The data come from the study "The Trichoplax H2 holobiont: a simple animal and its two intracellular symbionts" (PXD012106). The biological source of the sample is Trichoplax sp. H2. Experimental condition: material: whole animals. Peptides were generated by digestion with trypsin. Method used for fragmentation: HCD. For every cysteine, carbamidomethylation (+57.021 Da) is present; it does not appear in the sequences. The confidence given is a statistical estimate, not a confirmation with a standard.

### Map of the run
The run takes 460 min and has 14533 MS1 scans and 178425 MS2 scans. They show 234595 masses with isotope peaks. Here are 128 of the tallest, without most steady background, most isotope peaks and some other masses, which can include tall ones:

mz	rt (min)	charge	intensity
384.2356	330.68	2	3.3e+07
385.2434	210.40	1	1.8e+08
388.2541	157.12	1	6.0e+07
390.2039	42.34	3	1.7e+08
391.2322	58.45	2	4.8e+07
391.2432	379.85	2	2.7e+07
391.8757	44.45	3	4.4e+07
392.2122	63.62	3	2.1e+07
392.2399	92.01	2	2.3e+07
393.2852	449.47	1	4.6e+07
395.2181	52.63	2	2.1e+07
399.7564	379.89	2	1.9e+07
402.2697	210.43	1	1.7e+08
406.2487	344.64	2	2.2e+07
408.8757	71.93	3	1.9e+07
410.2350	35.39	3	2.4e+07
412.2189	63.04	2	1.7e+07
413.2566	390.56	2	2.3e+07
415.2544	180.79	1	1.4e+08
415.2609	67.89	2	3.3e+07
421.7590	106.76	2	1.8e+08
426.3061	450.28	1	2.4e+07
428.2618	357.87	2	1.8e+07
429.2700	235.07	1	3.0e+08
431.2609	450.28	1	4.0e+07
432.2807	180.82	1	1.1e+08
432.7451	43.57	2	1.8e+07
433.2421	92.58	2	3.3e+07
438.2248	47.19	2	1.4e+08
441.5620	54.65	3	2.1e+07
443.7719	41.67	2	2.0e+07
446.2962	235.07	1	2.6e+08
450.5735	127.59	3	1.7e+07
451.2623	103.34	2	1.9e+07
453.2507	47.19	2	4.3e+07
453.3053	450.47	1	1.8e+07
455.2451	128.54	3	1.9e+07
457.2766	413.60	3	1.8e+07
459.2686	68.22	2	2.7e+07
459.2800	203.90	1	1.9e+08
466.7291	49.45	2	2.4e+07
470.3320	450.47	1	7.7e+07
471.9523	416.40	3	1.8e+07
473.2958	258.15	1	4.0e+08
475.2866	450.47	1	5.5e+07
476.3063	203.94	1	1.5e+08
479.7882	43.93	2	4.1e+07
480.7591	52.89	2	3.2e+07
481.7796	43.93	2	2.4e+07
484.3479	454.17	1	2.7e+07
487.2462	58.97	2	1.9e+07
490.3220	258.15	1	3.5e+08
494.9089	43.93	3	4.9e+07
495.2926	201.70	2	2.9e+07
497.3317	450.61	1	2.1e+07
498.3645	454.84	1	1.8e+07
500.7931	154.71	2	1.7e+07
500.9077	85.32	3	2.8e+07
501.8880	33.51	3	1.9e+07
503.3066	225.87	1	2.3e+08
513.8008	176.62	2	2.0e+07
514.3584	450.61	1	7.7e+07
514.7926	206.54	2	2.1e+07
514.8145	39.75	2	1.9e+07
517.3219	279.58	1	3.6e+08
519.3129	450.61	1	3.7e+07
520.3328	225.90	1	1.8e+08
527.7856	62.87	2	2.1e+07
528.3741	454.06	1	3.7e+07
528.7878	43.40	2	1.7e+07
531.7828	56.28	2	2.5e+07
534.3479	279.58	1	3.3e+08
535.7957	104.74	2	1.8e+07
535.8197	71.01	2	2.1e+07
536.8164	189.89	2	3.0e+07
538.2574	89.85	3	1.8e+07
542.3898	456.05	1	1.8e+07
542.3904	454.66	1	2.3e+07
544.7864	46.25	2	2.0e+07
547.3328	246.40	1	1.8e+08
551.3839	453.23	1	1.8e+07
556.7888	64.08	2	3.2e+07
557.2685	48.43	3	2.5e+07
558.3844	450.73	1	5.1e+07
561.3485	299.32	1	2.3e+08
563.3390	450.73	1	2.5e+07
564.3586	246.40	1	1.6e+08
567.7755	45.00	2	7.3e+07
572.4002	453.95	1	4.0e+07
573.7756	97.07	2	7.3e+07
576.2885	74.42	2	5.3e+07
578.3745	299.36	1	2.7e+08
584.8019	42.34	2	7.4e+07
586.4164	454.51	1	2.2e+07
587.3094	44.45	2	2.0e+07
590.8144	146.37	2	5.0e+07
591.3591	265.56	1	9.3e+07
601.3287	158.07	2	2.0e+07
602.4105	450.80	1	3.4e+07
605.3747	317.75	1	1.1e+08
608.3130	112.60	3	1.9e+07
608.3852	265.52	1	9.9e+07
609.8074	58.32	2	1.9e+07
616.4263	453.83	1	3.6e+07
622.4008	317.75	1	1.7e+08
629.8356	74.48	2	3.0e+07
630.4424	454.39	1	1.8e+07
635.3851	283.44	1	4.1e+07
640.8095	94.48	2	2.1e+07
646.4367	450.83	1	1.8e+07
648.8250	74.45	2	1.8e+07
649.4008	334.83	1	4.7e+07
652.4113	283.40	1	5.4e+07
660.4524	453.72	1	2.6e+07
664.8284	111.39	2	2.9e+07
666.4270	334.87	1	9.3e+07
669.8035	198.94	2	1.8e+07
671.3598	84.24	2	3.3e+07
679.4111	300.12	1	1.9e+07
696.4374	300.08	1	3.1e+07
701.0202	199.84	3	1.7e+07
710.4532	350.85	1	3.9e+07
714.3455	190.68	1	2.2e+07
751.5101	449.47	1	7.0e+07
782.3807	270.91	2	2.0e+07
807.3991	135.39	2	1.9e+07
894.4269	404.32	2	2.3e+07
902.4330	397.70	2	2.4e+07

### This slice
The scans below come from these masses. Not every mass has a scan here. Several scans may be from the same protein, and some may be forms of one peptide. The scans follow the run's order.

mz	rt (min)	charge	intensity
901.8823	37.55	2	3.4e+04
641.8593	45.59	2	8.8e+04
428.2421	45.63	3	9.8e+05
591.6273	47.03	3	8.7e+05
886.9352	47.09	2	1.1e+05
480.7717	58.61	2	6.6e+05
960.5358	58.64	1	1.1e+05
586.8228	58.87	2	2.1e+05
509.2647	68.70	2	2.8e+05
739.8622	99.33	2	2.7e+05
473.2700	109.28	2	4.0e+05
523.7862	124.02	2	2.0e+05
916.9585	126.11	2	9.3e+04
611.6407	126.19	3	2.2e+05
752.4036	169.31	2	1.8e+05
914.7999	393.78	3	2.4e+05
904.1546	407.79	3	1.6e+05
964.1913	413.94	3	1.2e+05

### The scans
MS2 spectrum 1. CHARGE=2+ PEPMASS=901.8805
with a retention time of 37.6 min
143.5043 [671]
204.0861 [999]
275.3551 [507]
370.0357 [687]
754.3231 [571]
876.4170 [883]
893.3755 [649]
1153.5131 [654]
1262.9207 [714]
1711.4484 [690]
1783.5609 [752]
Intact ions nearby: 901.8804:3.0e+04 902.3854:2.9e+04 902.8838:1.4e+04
Annotated peaks:
y12-NH3^2: 754.3231
y7: 876.4170
prec-NH3^2: 893.3755
y9: 1153.5131
Ranking:
1) YDQNENYDNDKQTR - tentative

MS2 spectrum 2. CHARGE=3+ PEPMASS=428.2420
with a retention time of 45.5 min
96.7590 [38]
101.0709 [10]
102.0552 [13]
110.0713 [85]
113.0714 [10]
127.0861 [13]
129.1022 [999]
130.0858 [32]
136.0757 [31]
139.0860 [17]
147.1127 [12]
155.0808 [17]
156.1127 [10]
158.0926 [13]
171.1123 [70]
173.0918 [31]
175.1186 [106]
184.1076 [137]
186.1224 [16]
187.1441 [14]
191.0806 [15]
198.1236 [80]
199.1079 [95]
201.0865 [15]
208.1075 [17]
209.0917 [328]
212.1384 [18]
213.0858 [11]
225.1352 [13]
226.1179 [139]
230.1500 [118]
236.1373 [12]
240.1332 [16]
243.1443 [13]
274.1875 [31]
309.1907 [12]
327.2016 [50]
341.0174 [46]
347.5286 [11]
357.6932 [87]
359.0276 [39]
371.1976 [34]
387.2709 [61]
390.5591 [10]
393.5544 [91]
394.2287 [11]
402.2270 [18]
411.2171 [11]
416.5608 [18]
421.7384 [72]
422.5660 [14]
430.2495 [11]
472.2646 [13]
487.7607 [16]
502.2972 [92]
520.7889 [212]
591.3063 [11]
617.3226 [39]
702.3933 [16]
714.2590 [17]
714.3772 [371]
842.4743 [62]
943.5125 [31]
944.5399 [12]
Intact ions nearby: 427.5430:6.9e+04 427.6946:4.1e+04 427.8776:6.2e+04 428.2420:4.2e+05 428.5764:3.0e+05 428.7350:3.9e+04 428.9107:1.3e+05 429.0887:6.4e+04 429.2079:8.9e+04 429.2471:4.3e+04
Annotated peaks:
b2-H2O^2: 113.0714
y1-NH3: 158.0926
y1: 175.1186
b2-H2O: 225.1352
b2-NH3: 226.1179
b2: 243.1443
y2: 274.1875
internal-KPT-H2O: 309.1907
internal-KPT: 327.2016
y9^3: 347.5286
y6^2: 357.6932
y3: 387.2709
y7^2: 421.7384
prec-NH3^3: 422.5660
y8^2: 472.2646
y4: 502.2972
y9^2: 520.7889
y5: 617.3226
y6: 714.3772
y7: 842.4743
y8: 943.5125
Ranking:
1) NKPTKPDDLVR - firm

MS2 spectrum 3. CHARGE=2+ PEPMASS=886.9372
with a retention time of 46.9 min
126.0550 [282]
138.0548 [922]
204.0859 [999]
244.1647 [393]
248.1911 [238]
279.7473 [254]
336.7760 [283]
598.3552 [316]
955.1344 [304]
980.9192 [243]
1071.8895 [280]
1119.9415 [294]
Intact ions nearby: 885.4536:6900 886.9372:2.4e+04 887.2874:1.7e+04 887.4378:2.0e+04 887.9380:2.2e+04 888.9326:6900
Annotated peaks:
y2: 244.1647
y5: 598.3552
Ranking:
1) TSESIAQQSNEPEKPK - tentative

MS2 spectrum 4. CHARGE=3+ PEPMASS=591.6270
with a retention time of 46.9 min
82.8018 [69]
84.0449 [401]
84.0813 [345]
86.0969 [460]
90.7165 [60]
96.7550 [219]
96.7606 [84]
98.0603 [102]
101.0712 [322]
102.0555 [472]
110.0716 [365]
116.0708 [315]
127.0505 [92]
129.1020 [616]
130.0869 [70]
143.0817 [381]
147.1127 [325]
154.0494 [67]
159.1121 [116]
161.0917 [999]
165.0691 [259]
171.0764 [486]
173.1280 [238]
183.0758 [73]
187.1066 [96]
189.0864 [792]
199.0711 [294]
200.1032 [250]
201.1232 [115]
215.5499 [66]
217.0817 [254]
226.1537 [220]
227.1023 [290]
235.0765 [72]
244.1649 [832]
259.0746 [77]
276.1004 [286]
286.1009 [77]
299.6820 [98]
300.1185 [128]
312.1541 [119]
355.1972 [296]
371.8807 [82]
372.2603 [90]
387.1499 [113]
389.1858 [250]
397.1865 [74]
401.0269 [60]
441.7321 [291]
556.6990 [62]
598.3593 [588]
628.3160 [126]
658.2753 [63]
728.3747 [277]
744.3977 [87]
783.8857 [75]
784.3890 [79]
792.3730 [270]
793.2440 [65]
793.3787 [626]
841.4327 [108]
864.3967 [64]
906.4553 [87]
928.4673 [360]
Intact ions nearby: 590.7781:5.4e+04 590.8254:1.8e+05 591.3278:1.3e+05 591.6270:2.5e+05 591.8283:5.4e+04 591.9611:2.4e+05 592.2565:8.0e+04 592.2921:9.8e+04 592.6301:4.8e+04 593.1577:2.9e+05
Annotated peaks:
imm E-H2O: 84.0449
imm K-NH3: 84.0813
imm L/I: 86.0969
imm Q: 101.0712
imm E: 102.0555
y1-H2O: 129.1020
y1-NH3: 130.0869
y1: 147.1127
a2: 161.0917
b2-H2O: 171.0764
internal-SI-CO: 173.1280
b2: 189.0864
internal-SE-H2O: 199.0711
internal-AQ: 200.1032
internal-SI: 201.1232
internal-SE: 217.0817
y2-H2O: 226.1537
internal-EP: 227.1023
y2: 244.1649
y5^2: 299.6820
b3-H2O: 300.1185
y6-H2O^2: 355.1972
y3: 372.2603
b4-H2O: 387.1499
y5: 598.3593
y11^2: 628.3160
y13^2: 728.3747
y14-H2O^2: 783.8857
y14-NH3^2: 784.3890
y7: 841.4327
y8: 928.4673
Ranking:
1) TSESIAQQSNEPEKPK - firm

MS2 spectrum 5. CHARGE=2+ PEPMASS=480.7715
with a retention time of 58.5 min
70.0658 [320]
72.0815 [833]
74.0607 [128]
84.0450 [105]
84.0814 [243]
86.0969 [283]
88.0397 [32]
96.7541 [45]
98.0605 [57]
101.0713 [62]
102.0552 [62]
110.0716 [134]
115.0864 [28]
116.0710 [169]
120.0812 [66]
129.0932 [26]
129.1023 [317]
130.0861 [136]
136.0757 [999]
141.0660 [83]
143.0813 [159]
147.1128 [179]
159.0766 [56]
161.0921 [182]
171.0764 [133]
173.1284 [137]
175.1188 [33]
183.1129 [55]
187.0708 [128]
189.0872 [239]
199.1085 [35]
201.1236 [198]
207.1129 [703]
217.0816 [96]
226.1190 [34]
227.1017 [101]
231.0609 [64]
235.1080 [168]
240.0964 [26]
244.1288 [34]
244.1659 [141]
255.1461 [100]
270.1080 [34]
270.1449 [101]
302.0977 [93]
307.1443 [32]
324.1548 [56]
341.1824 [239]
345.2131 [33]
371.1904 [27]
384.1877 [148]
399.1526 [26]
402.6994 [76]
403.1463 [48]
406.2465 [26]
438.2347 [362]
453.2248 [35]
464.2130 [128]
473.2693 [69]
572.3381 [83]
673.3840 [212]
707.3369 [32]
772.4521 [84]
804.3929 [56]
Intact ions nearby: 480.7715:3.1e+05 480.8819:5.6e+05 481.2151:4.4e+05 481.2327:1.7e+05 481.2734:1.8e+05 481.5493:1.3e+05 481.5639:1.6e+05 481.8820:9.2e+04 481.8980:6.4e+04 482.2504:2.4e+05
Annotated peaks:
imm P: 70.0658
imm V: 72.0815
imm T: 74.0607
imm Q-NH3: 84.0450
imm K-NH3: 84.0814
imm Q: 101.0713
y1-H2O: 129.1023
y1-NH3: 130.0861
y1: 147.1128
a2: 161.0921
b2-H2O: 171.0764
b2: 189.0872
y2: 244.1659
b3-H2O: 270.1449
y3: 345.2131
b4-H2O: 371.1904
y4: 473.2693
y5: 572.3381
y6: 673.3840
y7: 772.4521
Ranking:
1) STVTVQTPK - firm

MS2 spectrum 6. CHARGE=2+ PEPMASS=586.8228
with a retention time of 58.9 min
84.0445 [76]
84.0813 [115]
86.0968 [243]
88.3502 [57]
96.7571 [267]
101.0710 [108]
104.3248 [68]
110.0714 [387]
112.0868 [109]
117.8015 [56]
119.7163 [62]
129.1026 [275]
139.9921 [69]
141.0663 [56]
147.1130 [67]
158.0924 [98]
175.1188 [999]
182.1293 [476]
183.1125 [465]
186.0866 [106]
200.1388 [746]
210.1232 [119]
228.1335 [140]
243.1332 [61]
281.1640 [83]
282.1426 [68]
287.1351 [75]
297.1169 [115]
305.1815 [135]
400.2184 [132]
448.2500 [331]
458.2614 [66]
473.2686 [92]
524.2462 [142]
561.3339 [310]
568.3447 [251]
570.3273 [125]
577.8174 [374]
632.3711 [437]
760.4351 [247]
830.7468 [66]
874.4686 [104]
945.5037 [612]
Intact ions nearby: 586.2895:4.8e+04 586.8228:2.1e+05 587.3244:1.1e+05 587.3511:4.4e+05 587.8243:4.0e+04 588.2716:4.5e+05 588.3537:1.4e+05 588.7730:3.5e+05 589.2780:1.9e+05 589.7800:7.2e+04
Annotated peaks:
imm Q-NH3: 84.0445
imm L/I: 86.0968
a1: 101.0710
imm R-NH3: 112.0868
y1-NH3: 158.0924
y1: 175.1188
internal-AN: 186.0866
a2: 200.1388
b2-H2O: 210.1232
b2: 228.1335
b3-H2O: 281.1640
b3-NH3: 282.1426
y4: 448.2500
b5-NH3: 524.2462
y5: 561.3339
prec-H2O^2: 577.8174
y6: 632.3711
y7: 760.4351
y8: 874.4686
y9: 945.5037
Ranking:
1) QVANQAITTAR - firm

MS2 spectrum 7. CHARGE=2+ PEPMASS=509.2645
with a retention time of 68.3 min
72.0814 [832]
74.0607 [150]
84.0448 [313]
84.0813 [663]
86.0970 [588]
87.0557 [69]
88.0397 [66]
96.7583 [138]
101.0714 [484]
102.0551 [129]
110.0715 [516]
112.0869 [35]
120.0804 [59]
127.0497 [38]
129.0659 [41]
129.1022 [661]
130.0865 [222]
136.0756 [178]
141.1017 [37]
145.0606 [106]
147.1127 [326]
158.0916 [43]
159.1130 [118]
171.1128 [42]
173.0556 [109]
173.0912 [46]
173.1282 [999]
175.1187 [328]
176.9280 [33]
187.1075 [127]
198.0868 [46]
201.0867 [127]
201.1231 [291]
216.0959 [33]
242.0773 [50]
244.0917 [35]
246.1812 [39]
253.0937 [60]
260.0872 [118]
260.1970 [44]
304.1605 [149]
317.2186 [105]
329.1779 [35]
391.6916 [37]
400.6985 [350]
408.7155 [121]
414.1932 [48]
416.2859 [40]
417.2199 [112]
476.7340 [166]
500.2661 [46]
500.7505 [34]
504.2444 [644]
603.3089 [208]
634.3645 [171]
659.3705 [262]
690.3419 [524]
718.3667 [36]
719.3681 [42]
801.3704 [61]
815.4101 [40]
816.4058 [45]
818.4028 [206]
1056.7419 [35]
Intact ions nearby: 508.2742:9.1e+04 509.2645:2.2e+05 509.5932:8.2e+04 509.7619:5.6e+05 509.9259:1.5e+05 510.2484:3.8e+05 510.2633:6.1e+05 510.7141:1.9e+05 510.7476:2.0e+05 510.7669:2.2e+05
Annotated peaks:
imm V: 72.0814
imm E-H2O: 84.0448
imm K-NH3: 84.0813
imm N: 87.0557
a1: 88.0397
imm E: 102.0551
y1-H2O: 129.1022
y1-NH3: 130.0865
a2: 145.0606
y1: 147.1127
b2: 173.0556
b3-H2O: 242.0773
y2: 246.1812
b3: 260.0872
y3: 317.2186
y4: 416.2859
prec-NH3^2: 500.7505
y6: 659.3705
Ranking:
1) DGSVNEVAVK - firm
Likely co-fragmented peptide: SLQSVAEER, 2+, precursor 509.76. Ions: y1 175.1187, b2 201.1231, y2 304.1605, y4 504.2444, y5 603.3089, y6 690.3419, y7 818.4028

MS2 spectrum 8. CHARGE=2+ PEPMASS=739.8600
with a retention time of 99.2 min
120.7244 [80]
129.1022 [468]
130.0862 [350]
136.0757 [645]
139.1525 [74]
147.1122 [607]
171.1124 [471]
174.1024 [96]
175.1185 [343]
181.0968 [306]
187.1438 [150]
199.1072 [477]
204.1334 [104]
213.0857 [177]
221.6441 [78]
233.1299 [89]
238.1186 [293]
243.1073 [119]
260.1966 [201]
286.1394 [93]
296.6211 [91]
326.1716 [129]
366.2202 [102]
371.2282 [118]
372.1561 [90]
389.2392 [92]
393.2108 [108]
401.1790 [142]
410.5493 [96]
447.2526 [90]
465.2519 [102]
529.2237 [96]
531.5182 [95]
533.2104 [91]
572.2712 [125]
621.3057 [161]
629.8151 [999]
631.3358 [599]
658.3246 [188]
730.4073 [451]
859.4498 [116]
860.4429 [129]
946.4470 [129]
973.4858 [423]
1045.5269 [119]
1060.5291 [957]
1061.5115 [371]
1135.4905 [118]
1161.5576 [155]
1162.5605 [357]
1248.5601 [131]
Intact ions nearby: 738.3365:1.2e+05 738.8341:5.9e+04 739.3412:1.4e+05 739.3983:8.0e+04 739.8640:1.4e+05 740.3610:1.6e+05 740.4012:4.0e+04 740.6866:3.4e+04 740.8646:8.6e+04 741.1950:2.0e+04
Annotated peaks:
y1-H2O: 129.1022
y1-NH3: 130.0862
imm Y: 136.0757
y1: 147.1122
internal-PT-CO: 171.1124
internal-PT-H2O: 181.0968
internal-PT: 199.1072
internal-NQ: 243.1073
y2: 260.1966
internal-PTS: 286.1394
y3-H2O: 371.2282
y3: 389.2392
b4-H2O: 401.1790
internal-PTSNE: 529.2237
y11-NH3^2: 621.3057
y11^2: 629.8151
y5: 631.3358
y12^2: 658.3246
y6: 730.4073
y7: 859.4498
y8: 973.4858
y9: 1060.5291
y10: 1161.5576
Ranking:
1) YGPTSNEVNQEIK - firm

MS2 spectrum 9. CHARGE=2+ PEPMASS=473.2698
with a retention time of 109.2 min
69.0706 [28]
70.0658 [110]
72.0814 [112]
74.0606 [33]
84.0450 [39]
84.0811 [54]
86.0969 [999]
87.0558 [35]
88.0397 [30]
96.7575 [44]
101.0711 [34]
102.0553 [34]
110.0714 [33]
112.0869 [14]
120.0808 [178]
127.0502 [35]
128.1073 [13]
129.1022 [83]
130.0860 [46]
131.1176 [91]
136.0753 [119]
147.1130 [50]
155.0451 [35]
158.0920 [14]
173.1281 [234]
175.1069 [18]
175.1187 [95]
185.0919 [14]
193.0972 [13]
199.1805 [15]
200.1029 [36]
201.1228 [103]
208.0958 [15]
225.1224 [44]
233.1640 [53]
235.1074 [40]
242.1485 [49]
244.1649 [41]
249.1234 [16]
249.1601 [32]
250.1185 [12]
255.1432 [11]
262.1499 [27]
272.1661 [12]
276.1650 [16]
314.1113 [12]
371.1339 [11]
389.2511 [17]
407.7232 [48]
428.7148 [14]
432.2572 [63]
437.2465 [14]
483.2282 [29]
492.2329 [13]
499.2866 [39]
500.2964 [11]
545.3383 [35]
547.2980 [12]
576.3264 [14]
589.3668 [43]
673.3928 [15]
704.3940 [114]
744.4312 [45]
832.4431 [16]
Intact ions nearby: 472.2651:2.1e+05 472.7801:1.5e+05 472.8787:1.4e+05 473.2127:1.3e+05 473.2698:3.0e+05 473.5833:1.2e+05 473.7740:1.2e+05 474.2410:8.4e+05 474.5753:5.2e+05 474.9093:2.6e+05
Annotated peaks:
imm T: 74.0606
imm Q-NH3: 84.0450
imm L/I: 86.0969
imm D: 88.0397
imm Q: 101.0711
imm R-NH3: 112.0869
y1-NH3: 158.0920
y1: 175.1187
b2-NH3: 225.1224
b2: 242.1485
y2: 276.1650
y3: 389.2511
y7-H2O^2: 407.7232
y5: 589.3668
y6: 704.3940
y7: 832.4431
Ranking:
1) IQDSLLTR - firm

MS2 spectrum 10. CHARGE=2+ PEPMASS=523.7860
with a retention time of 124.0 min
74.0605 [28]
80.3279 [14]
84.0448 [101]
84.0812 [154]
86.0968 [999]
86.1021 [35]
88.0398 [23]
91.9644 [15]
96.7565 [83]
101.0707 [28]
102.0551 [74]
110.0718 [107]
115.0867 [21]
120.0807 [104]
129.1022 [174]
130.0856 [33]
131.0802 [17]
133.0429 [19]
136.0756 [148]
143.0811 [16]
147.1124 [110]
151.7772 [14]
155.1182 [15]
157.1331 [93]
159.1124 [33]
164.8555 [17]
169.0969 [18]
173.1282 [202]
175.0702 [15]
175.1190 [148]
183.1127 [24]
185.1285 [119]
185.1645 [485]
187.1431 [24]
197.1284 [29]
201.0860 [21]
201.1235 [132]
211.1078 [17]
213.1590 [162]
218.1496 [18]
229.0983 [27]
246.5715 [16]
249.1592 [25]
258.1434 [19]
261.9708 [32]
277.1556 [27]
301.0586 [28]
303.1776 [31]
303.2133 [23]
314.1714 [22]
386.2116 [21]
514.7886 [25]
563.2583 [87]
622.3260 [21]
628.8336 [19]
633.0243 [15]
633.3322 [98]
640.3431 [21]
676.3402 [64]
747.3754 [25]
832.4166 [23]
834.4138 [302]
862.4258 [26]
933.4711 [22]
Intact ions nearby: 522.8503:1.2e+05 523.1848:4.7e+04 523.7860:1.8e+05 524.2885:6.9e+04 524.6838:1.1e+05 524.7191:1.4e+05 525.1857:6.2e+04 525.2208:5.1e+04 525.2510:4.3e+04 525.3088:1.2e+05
Annotated peaks:
imm E-H2O: 84.0448
imm L/I: 86.0968
imm E: 102.0551
imm C(cam): 133.0429
internal-AI-CO: 157.1331
y1: 175.1190
internal-AI: 185.1285
a2: 185.1645
b2: 213.1590
internal-VSA: 258.1434
prec-H2O^2: 514.7886
y4: 563.2583
y5: 676.3402
y6: 747.3754
y7: 834.4138
y8: 933.4711
Ranking:
1) LVSAICVER - firm

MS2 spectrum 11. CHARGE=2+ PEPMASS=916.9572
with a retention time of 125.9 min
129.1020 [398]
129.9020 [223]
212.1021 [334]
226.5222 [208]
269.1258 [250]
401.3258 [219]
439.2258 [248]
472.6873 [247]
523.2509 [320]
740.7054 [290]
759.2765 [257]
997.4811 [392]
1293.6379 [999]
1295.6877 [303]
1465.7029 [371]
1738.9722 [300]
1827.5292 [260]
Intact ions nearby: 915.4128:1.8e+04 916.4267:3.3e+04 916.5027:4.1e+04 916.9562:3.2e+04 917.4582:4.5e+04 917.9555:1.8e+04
Annotated peaks:
b2: 212.1021
b3: 269.1258
b5: 439.2258
b6-NH3: 523.2509
y9: 997.4811
y12: 1293.6379
y14: 1465.7029
Ranking:
1) NPGVATPQAPSQPGPVCR - good

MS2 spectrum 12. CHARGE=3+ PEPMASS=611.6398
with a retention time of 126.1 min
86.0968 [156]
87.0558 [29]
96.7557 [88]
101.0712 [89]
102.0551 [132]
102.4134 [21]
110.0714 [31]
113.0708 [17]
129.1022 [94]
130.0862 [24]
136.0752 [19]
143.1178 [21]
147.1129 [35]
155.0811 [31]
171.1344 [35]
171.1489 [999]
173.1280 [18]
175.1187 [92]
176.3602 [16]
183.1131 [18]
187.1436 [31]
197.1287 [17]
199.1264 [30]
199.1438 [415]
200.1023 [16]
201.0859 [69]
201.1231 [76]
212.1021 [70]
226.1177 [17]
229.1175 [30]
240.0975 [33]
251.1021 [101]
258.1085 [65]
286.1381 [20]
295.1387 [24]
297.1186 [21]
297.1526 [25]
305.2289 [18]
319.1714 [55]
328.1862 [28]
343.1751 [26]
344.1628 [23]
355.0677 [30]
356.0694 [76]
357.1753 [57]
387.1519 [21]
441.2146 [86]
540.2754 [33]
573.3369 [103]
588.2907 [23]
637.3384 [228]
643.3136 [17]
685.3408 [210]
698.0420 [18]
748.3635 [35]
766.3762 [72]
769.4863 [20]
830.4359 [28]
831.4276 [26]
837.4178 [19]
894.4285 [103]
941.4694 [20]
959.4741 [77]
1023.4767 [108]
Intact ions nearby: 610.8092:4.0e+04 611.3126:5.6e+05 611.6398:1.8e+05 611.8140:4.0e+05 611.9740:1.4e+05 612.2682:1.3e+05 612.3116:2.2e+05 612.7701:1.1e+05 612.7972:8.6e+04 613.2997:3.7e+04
Annotated peaks:
a1: 87.0558
imm Q: 101.0712
y1: 175.1187
b2: 212.1021
y5-NH3^2: 286.1381
y6^2: 343.1751
b6: 540.2754
y5: 588.2907
y6: 685.3408
b8-NH3: 748.3635
Ranking:
1) NPGVATPQAPSQPGPVCR - good
Likely co-fragmented peptide: VVEGAEPVM[+15.9949]FK, 2+, precursor 611.31. Ions: y1 147.1129, b2 199.1438, b3 328.1862, y3 441.2146, y5 637.3384, y6 766.3762, y7 837.4178, y9 1023.4767

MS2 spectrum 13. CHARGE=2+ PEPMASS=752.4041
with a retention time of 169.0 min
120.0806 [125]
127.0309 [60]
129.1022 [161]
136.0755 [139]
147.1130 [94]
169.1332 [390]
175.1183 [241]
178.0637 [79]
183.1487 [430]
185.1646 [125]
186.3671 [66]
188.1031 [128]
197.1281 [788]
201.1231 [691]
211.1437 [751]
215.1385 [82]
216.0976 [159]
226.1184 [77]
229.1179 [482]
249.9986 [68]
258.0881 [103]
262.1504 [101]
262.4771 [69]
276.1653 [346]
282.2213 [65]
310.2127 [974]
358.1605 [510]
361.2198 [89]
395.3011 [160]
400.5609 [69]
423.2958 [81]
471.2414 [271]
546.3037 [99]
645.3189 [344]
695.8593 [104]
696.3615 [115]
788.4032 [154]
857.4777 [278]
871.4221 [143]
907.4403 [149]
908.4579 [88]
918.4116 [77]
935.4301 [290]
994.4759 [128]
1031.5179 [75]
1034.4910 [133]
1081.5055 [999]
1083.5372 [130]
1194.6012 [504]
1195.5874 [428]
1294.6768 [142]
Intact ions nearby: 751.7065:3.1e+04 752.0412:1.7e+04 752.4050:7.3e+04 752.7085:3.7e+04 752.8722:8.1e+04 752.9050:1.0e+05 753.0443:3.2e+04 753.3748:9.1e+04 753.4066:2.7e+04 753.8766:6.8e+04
Annotated peaks:
y1: 175.1183
a2: 183.1487
b2: 211.1437
y2: 276.1653
a3: 282.2213
b3: 310.2127
a4: 395.3011
b4: 423.2958
y13^2: 695.8593
y13^2 iso1: 696.3615
y8: 907.4403
y9: 994.4759
y10: 1081.5055
y11: 1194.6012
Ranking:
1) LPVISSSTNSLETR - firm
Likely co-fragmented peptide: DIELVM[+15.9949]NQANVSR, 2+, precursor 752.87. Ions: b2 229.1179, y2 262.1504, b3 358.1605, y3 361.2198, b4 471.2414, y7 788.4032, y8 935.4301

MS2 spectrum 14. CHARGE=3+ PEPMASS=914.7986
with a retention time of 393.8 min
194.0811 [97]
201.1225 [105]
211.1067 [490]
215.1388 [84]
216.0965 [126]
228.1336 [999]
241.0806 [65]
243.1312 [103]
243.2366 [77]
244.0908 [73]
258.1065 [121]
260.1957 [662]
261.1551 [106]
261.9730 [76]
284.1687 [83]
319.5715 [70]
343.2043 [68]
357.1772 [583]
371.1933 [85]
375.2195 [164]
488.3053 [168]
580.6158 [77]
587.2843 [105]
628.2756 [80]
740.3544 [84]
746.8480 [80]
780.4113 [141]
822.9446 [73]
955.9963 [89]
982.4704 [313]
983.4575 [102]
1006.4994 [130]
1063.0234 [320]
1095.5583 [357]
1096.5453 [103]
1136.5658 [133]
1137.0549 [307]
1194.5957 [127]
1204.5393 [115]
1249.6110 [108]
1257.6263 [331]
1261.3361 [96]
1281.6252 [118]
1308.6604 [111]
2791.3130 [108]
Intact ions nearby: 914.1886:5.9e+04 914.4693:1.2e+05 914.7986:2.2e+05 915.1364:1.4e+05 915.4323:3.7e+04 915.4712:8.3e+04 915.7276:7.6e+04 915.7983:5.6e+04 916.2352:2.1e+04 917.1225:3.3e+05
Annotated peaks:
internal-IS: 201.1225
b2-NH3: 211.1067
internal-TI: 215.1388
internal-NT: 216.0965
b2: 228.1336
internal-EL: 243.1312
internal-QE: 258.1065
y2: 260.1957
b3: 357.1772
internal-QEL: 371.1933
y3: 375.2195
y4: 488.3053
y6: 780.4113
y8: 982.4704
b18^2: 1063.0234
y9: 1095.5583
y19^2: 1136.5658
y21^2: 1257.6263
Ranking:
1) VQELFNTIEEEKSVISDYEIDLK via the M+1 peak - good

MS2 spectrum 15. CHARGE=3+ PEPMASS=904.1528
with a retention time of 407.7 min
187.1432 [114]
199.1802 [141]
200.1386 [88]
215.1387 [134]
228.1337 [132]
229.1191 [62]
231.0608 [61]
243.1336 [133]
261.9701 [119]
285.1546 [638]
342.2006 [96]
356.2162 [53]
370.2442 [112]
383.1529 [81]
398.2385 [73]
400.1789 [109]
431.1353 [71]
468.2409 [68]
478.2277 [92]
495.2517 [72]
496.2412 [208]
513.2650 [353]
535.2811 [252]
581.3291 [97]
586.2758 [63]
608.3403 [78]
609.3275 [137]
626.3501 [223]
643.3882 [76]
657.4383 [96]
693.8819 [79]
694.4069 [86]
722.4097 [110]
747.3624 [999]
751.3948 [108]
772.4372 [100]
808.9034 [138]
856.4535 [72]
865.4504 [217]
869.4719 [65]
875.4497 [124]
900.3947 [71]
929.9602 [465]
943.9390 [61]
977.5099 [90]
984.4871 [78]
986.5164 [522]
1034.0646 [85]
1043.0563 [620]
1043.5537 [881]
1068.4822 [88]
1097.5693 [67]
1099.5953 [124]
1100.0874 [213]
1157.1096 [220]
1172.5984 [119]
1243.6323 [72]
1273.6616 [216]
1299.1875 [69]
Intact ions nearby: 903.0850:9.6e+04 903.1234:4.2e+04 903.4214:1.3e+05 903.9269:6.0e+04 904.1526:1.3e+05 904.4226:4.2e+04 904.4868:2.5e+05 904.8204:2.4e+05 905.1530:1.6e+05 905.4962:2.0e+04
Annotated peaks:
internal-NL-CO: 200.1386
internal-LE-CO: 215.1387
internal-NL: 228.1337
internal-LD: 229.1191
internal-DD: 231.0608
internal-LE: 243.1336
b3: 285.1546
internal-LDI: 342.2006
internal-ILE: 356.2162
a4: 370.2442
b4: 398.2385
internal-GNLD: 400.1789
b5-H2O: 495.2517
b5-NH3: 496.2412
b5: 513.2650
y5: 535.2811
b6-H2O: 608.3403
b6-NH3: 609.3275
b6: 626.3501
y13^2: 693.8819
b7-NH3: 722.4097
y7: 747.3624
y14^2: 751.3948
y15^2: 808.9034
y16-H2O^2: 856.4535
y16^2: 865.4504
y8: 875.4497
y17^2: 929.9602
y18-H2O^2: 977.5099
y18^2: 986.5164
y19^2: 1043.0563
y19^2 iso1: 1043.5537
y20^2: 1099.5953
y20^2 iso1: 1100.0874
y21^2: 1157.1096
y12: 1273.6616
y24^2: 1299.1875
Ranking:
1) IGNLDIILELDDLGEVLKPDTTASR - firm

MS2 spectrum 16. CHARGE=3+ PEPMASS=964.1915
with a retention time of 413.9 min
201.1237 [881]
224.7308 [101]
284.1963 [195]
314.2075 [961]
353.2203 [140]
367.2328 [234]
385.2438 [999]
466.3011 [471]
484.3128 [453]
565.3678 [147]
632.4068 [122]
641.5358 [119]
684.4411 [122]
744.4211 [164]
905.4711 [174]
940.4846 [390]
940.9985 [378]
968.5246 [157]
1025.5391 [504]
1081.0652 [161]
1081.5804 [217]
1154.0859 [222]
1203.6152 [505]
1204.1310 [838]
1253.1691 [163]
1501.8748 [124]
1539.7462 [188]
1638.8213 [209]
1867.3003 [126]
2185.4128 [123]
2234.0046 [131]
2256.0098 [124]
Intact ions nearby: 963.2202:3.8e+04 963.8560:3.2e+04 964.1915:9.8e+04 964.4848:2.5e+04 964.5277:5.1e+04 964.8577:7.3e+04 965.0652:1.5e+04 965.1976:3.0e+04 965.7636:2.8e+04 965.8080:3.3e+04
Annotated peaks:
b2: 201.1237
internal-VLA: 284.1963
b3: 314.2075
b4-H2O: 367.2328
b4: 385.2438
b5-H2O: 466.3011
b5: 484.3128
b6-H2O: 565.3678
y7: 744.4211
y18^2: 940.4846
y9: 968.5246
y20^2: 1025.5391
y21-NH3^2: 1081.0652
y10: 1081.5804
y22^2: 1154.0859
y23^2: 1203.6152
y24^2: 1253.1691
y14: 1539.7462
y15: 1638.8213
Ranking:
1) TVLAVVEQGIAGIVAEEELSHAGQDILK via the M+1 peak - good

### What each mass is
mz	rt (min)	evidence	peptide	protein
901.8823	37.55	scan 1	YDQNENYDNDKQTR (uncertain)	Golgi phosphoprotein 3 (B3RSG5), if the peptide is right
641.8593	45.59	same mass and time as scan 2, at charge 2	NKPTKPDDLVR	Signal recognition particle subunit SRP68 (B3RMW7)
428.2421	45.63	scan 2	NKPTKPDDLVR	Signal recognition particle subunit SRP68 (B3RMW7)
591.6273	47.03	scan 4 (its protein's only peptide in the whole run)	TSESIAQQSNEPEKPK	NECAP PHear domain-containing protein (B3RZA3) (rests on one peptide)
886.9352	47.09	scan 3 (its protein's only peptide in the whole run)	TSESIAQQSNEPEKPK (uncertain)	NECAP PHear domain-containing protein (B3RZA3), if the peptide is right (rests on one peptide)
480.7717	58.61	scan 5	STVTVQTPK	Amine oxidase domain-containing protein (B3RVX7)
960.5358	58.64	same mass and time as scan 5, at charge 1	STVTVQTPK	Amine oxidase domain-containing protein (B3RVX7)
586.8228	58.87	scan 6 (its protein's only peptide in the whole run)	QVANQAITTAR	Prominin-like protein (B3S357) (rests on one peptide)
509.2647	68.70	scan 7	DGSVNEVAVK	Amine oxidase domain-containing protein (B3RVX7)
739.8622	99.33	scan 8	YGPTSNEVNQEIK	Endonuclease (B3S3V7)
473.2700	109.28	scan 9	IQDSLLTR	Golgi phosphoprotein 3 (B3RSG5)
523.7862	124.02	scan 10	LVSAICVER	Large ribosomal subunit protein mL46 (B3RV16)
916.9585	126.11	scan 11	NPGVATPQAPSQPGPVCR	Endonuclease (B3S3V7)
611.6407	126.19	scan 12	NPGVATPQAPSQPGPVCR	Endonuclease (B3S3V7)
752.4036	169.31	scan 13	LPVISSSTNSLETR	Large ribosomal subunit protein mL46 (B3RV16)
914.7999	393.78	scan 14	VQELFNTIEEEKSVISDYEIDLK via the M+1 peak	Large ribosomal subunit protein mL46 (B3RV16)
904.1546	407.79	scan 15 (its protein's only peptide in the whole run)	IGNLDIILELDDLGEVLKPDTTASR	C2 domain-containing protein (B3RSR1) (rests on one peptide)
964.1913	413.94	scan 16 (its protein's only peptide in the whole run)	TVLAVVEQGIAGIVAEEELSHAGQDILK via the M+1 peak	Uncharacterized protein (B3S0Q2) (rests on one peptide)

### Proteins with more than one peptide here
- Scans 5 and 7: 2 peptides of Amine oxidase domain-containing protein (TRIADDRAFT_55813, B3RVX7, Trichoplax adhaerens). These scans cover residues 256-265 and 408-416 of its 508 residues.
- Scans 8, 11 and 12: 2 peptides of Endonuclease (TRIADDRAFT_64138, B3S3V7, Trichoplax adhaerens). These scans cover residues 280-292 and 474-491 of its 806 residues.
- Scans 10, 13 and 14: 3 peptides of Large ribosomal subunit protein mL46 (TRIADDRAFT_55493, B3RV16, Trichoplax adhaerens). These scans cover residues 58-103 of its 304 residues.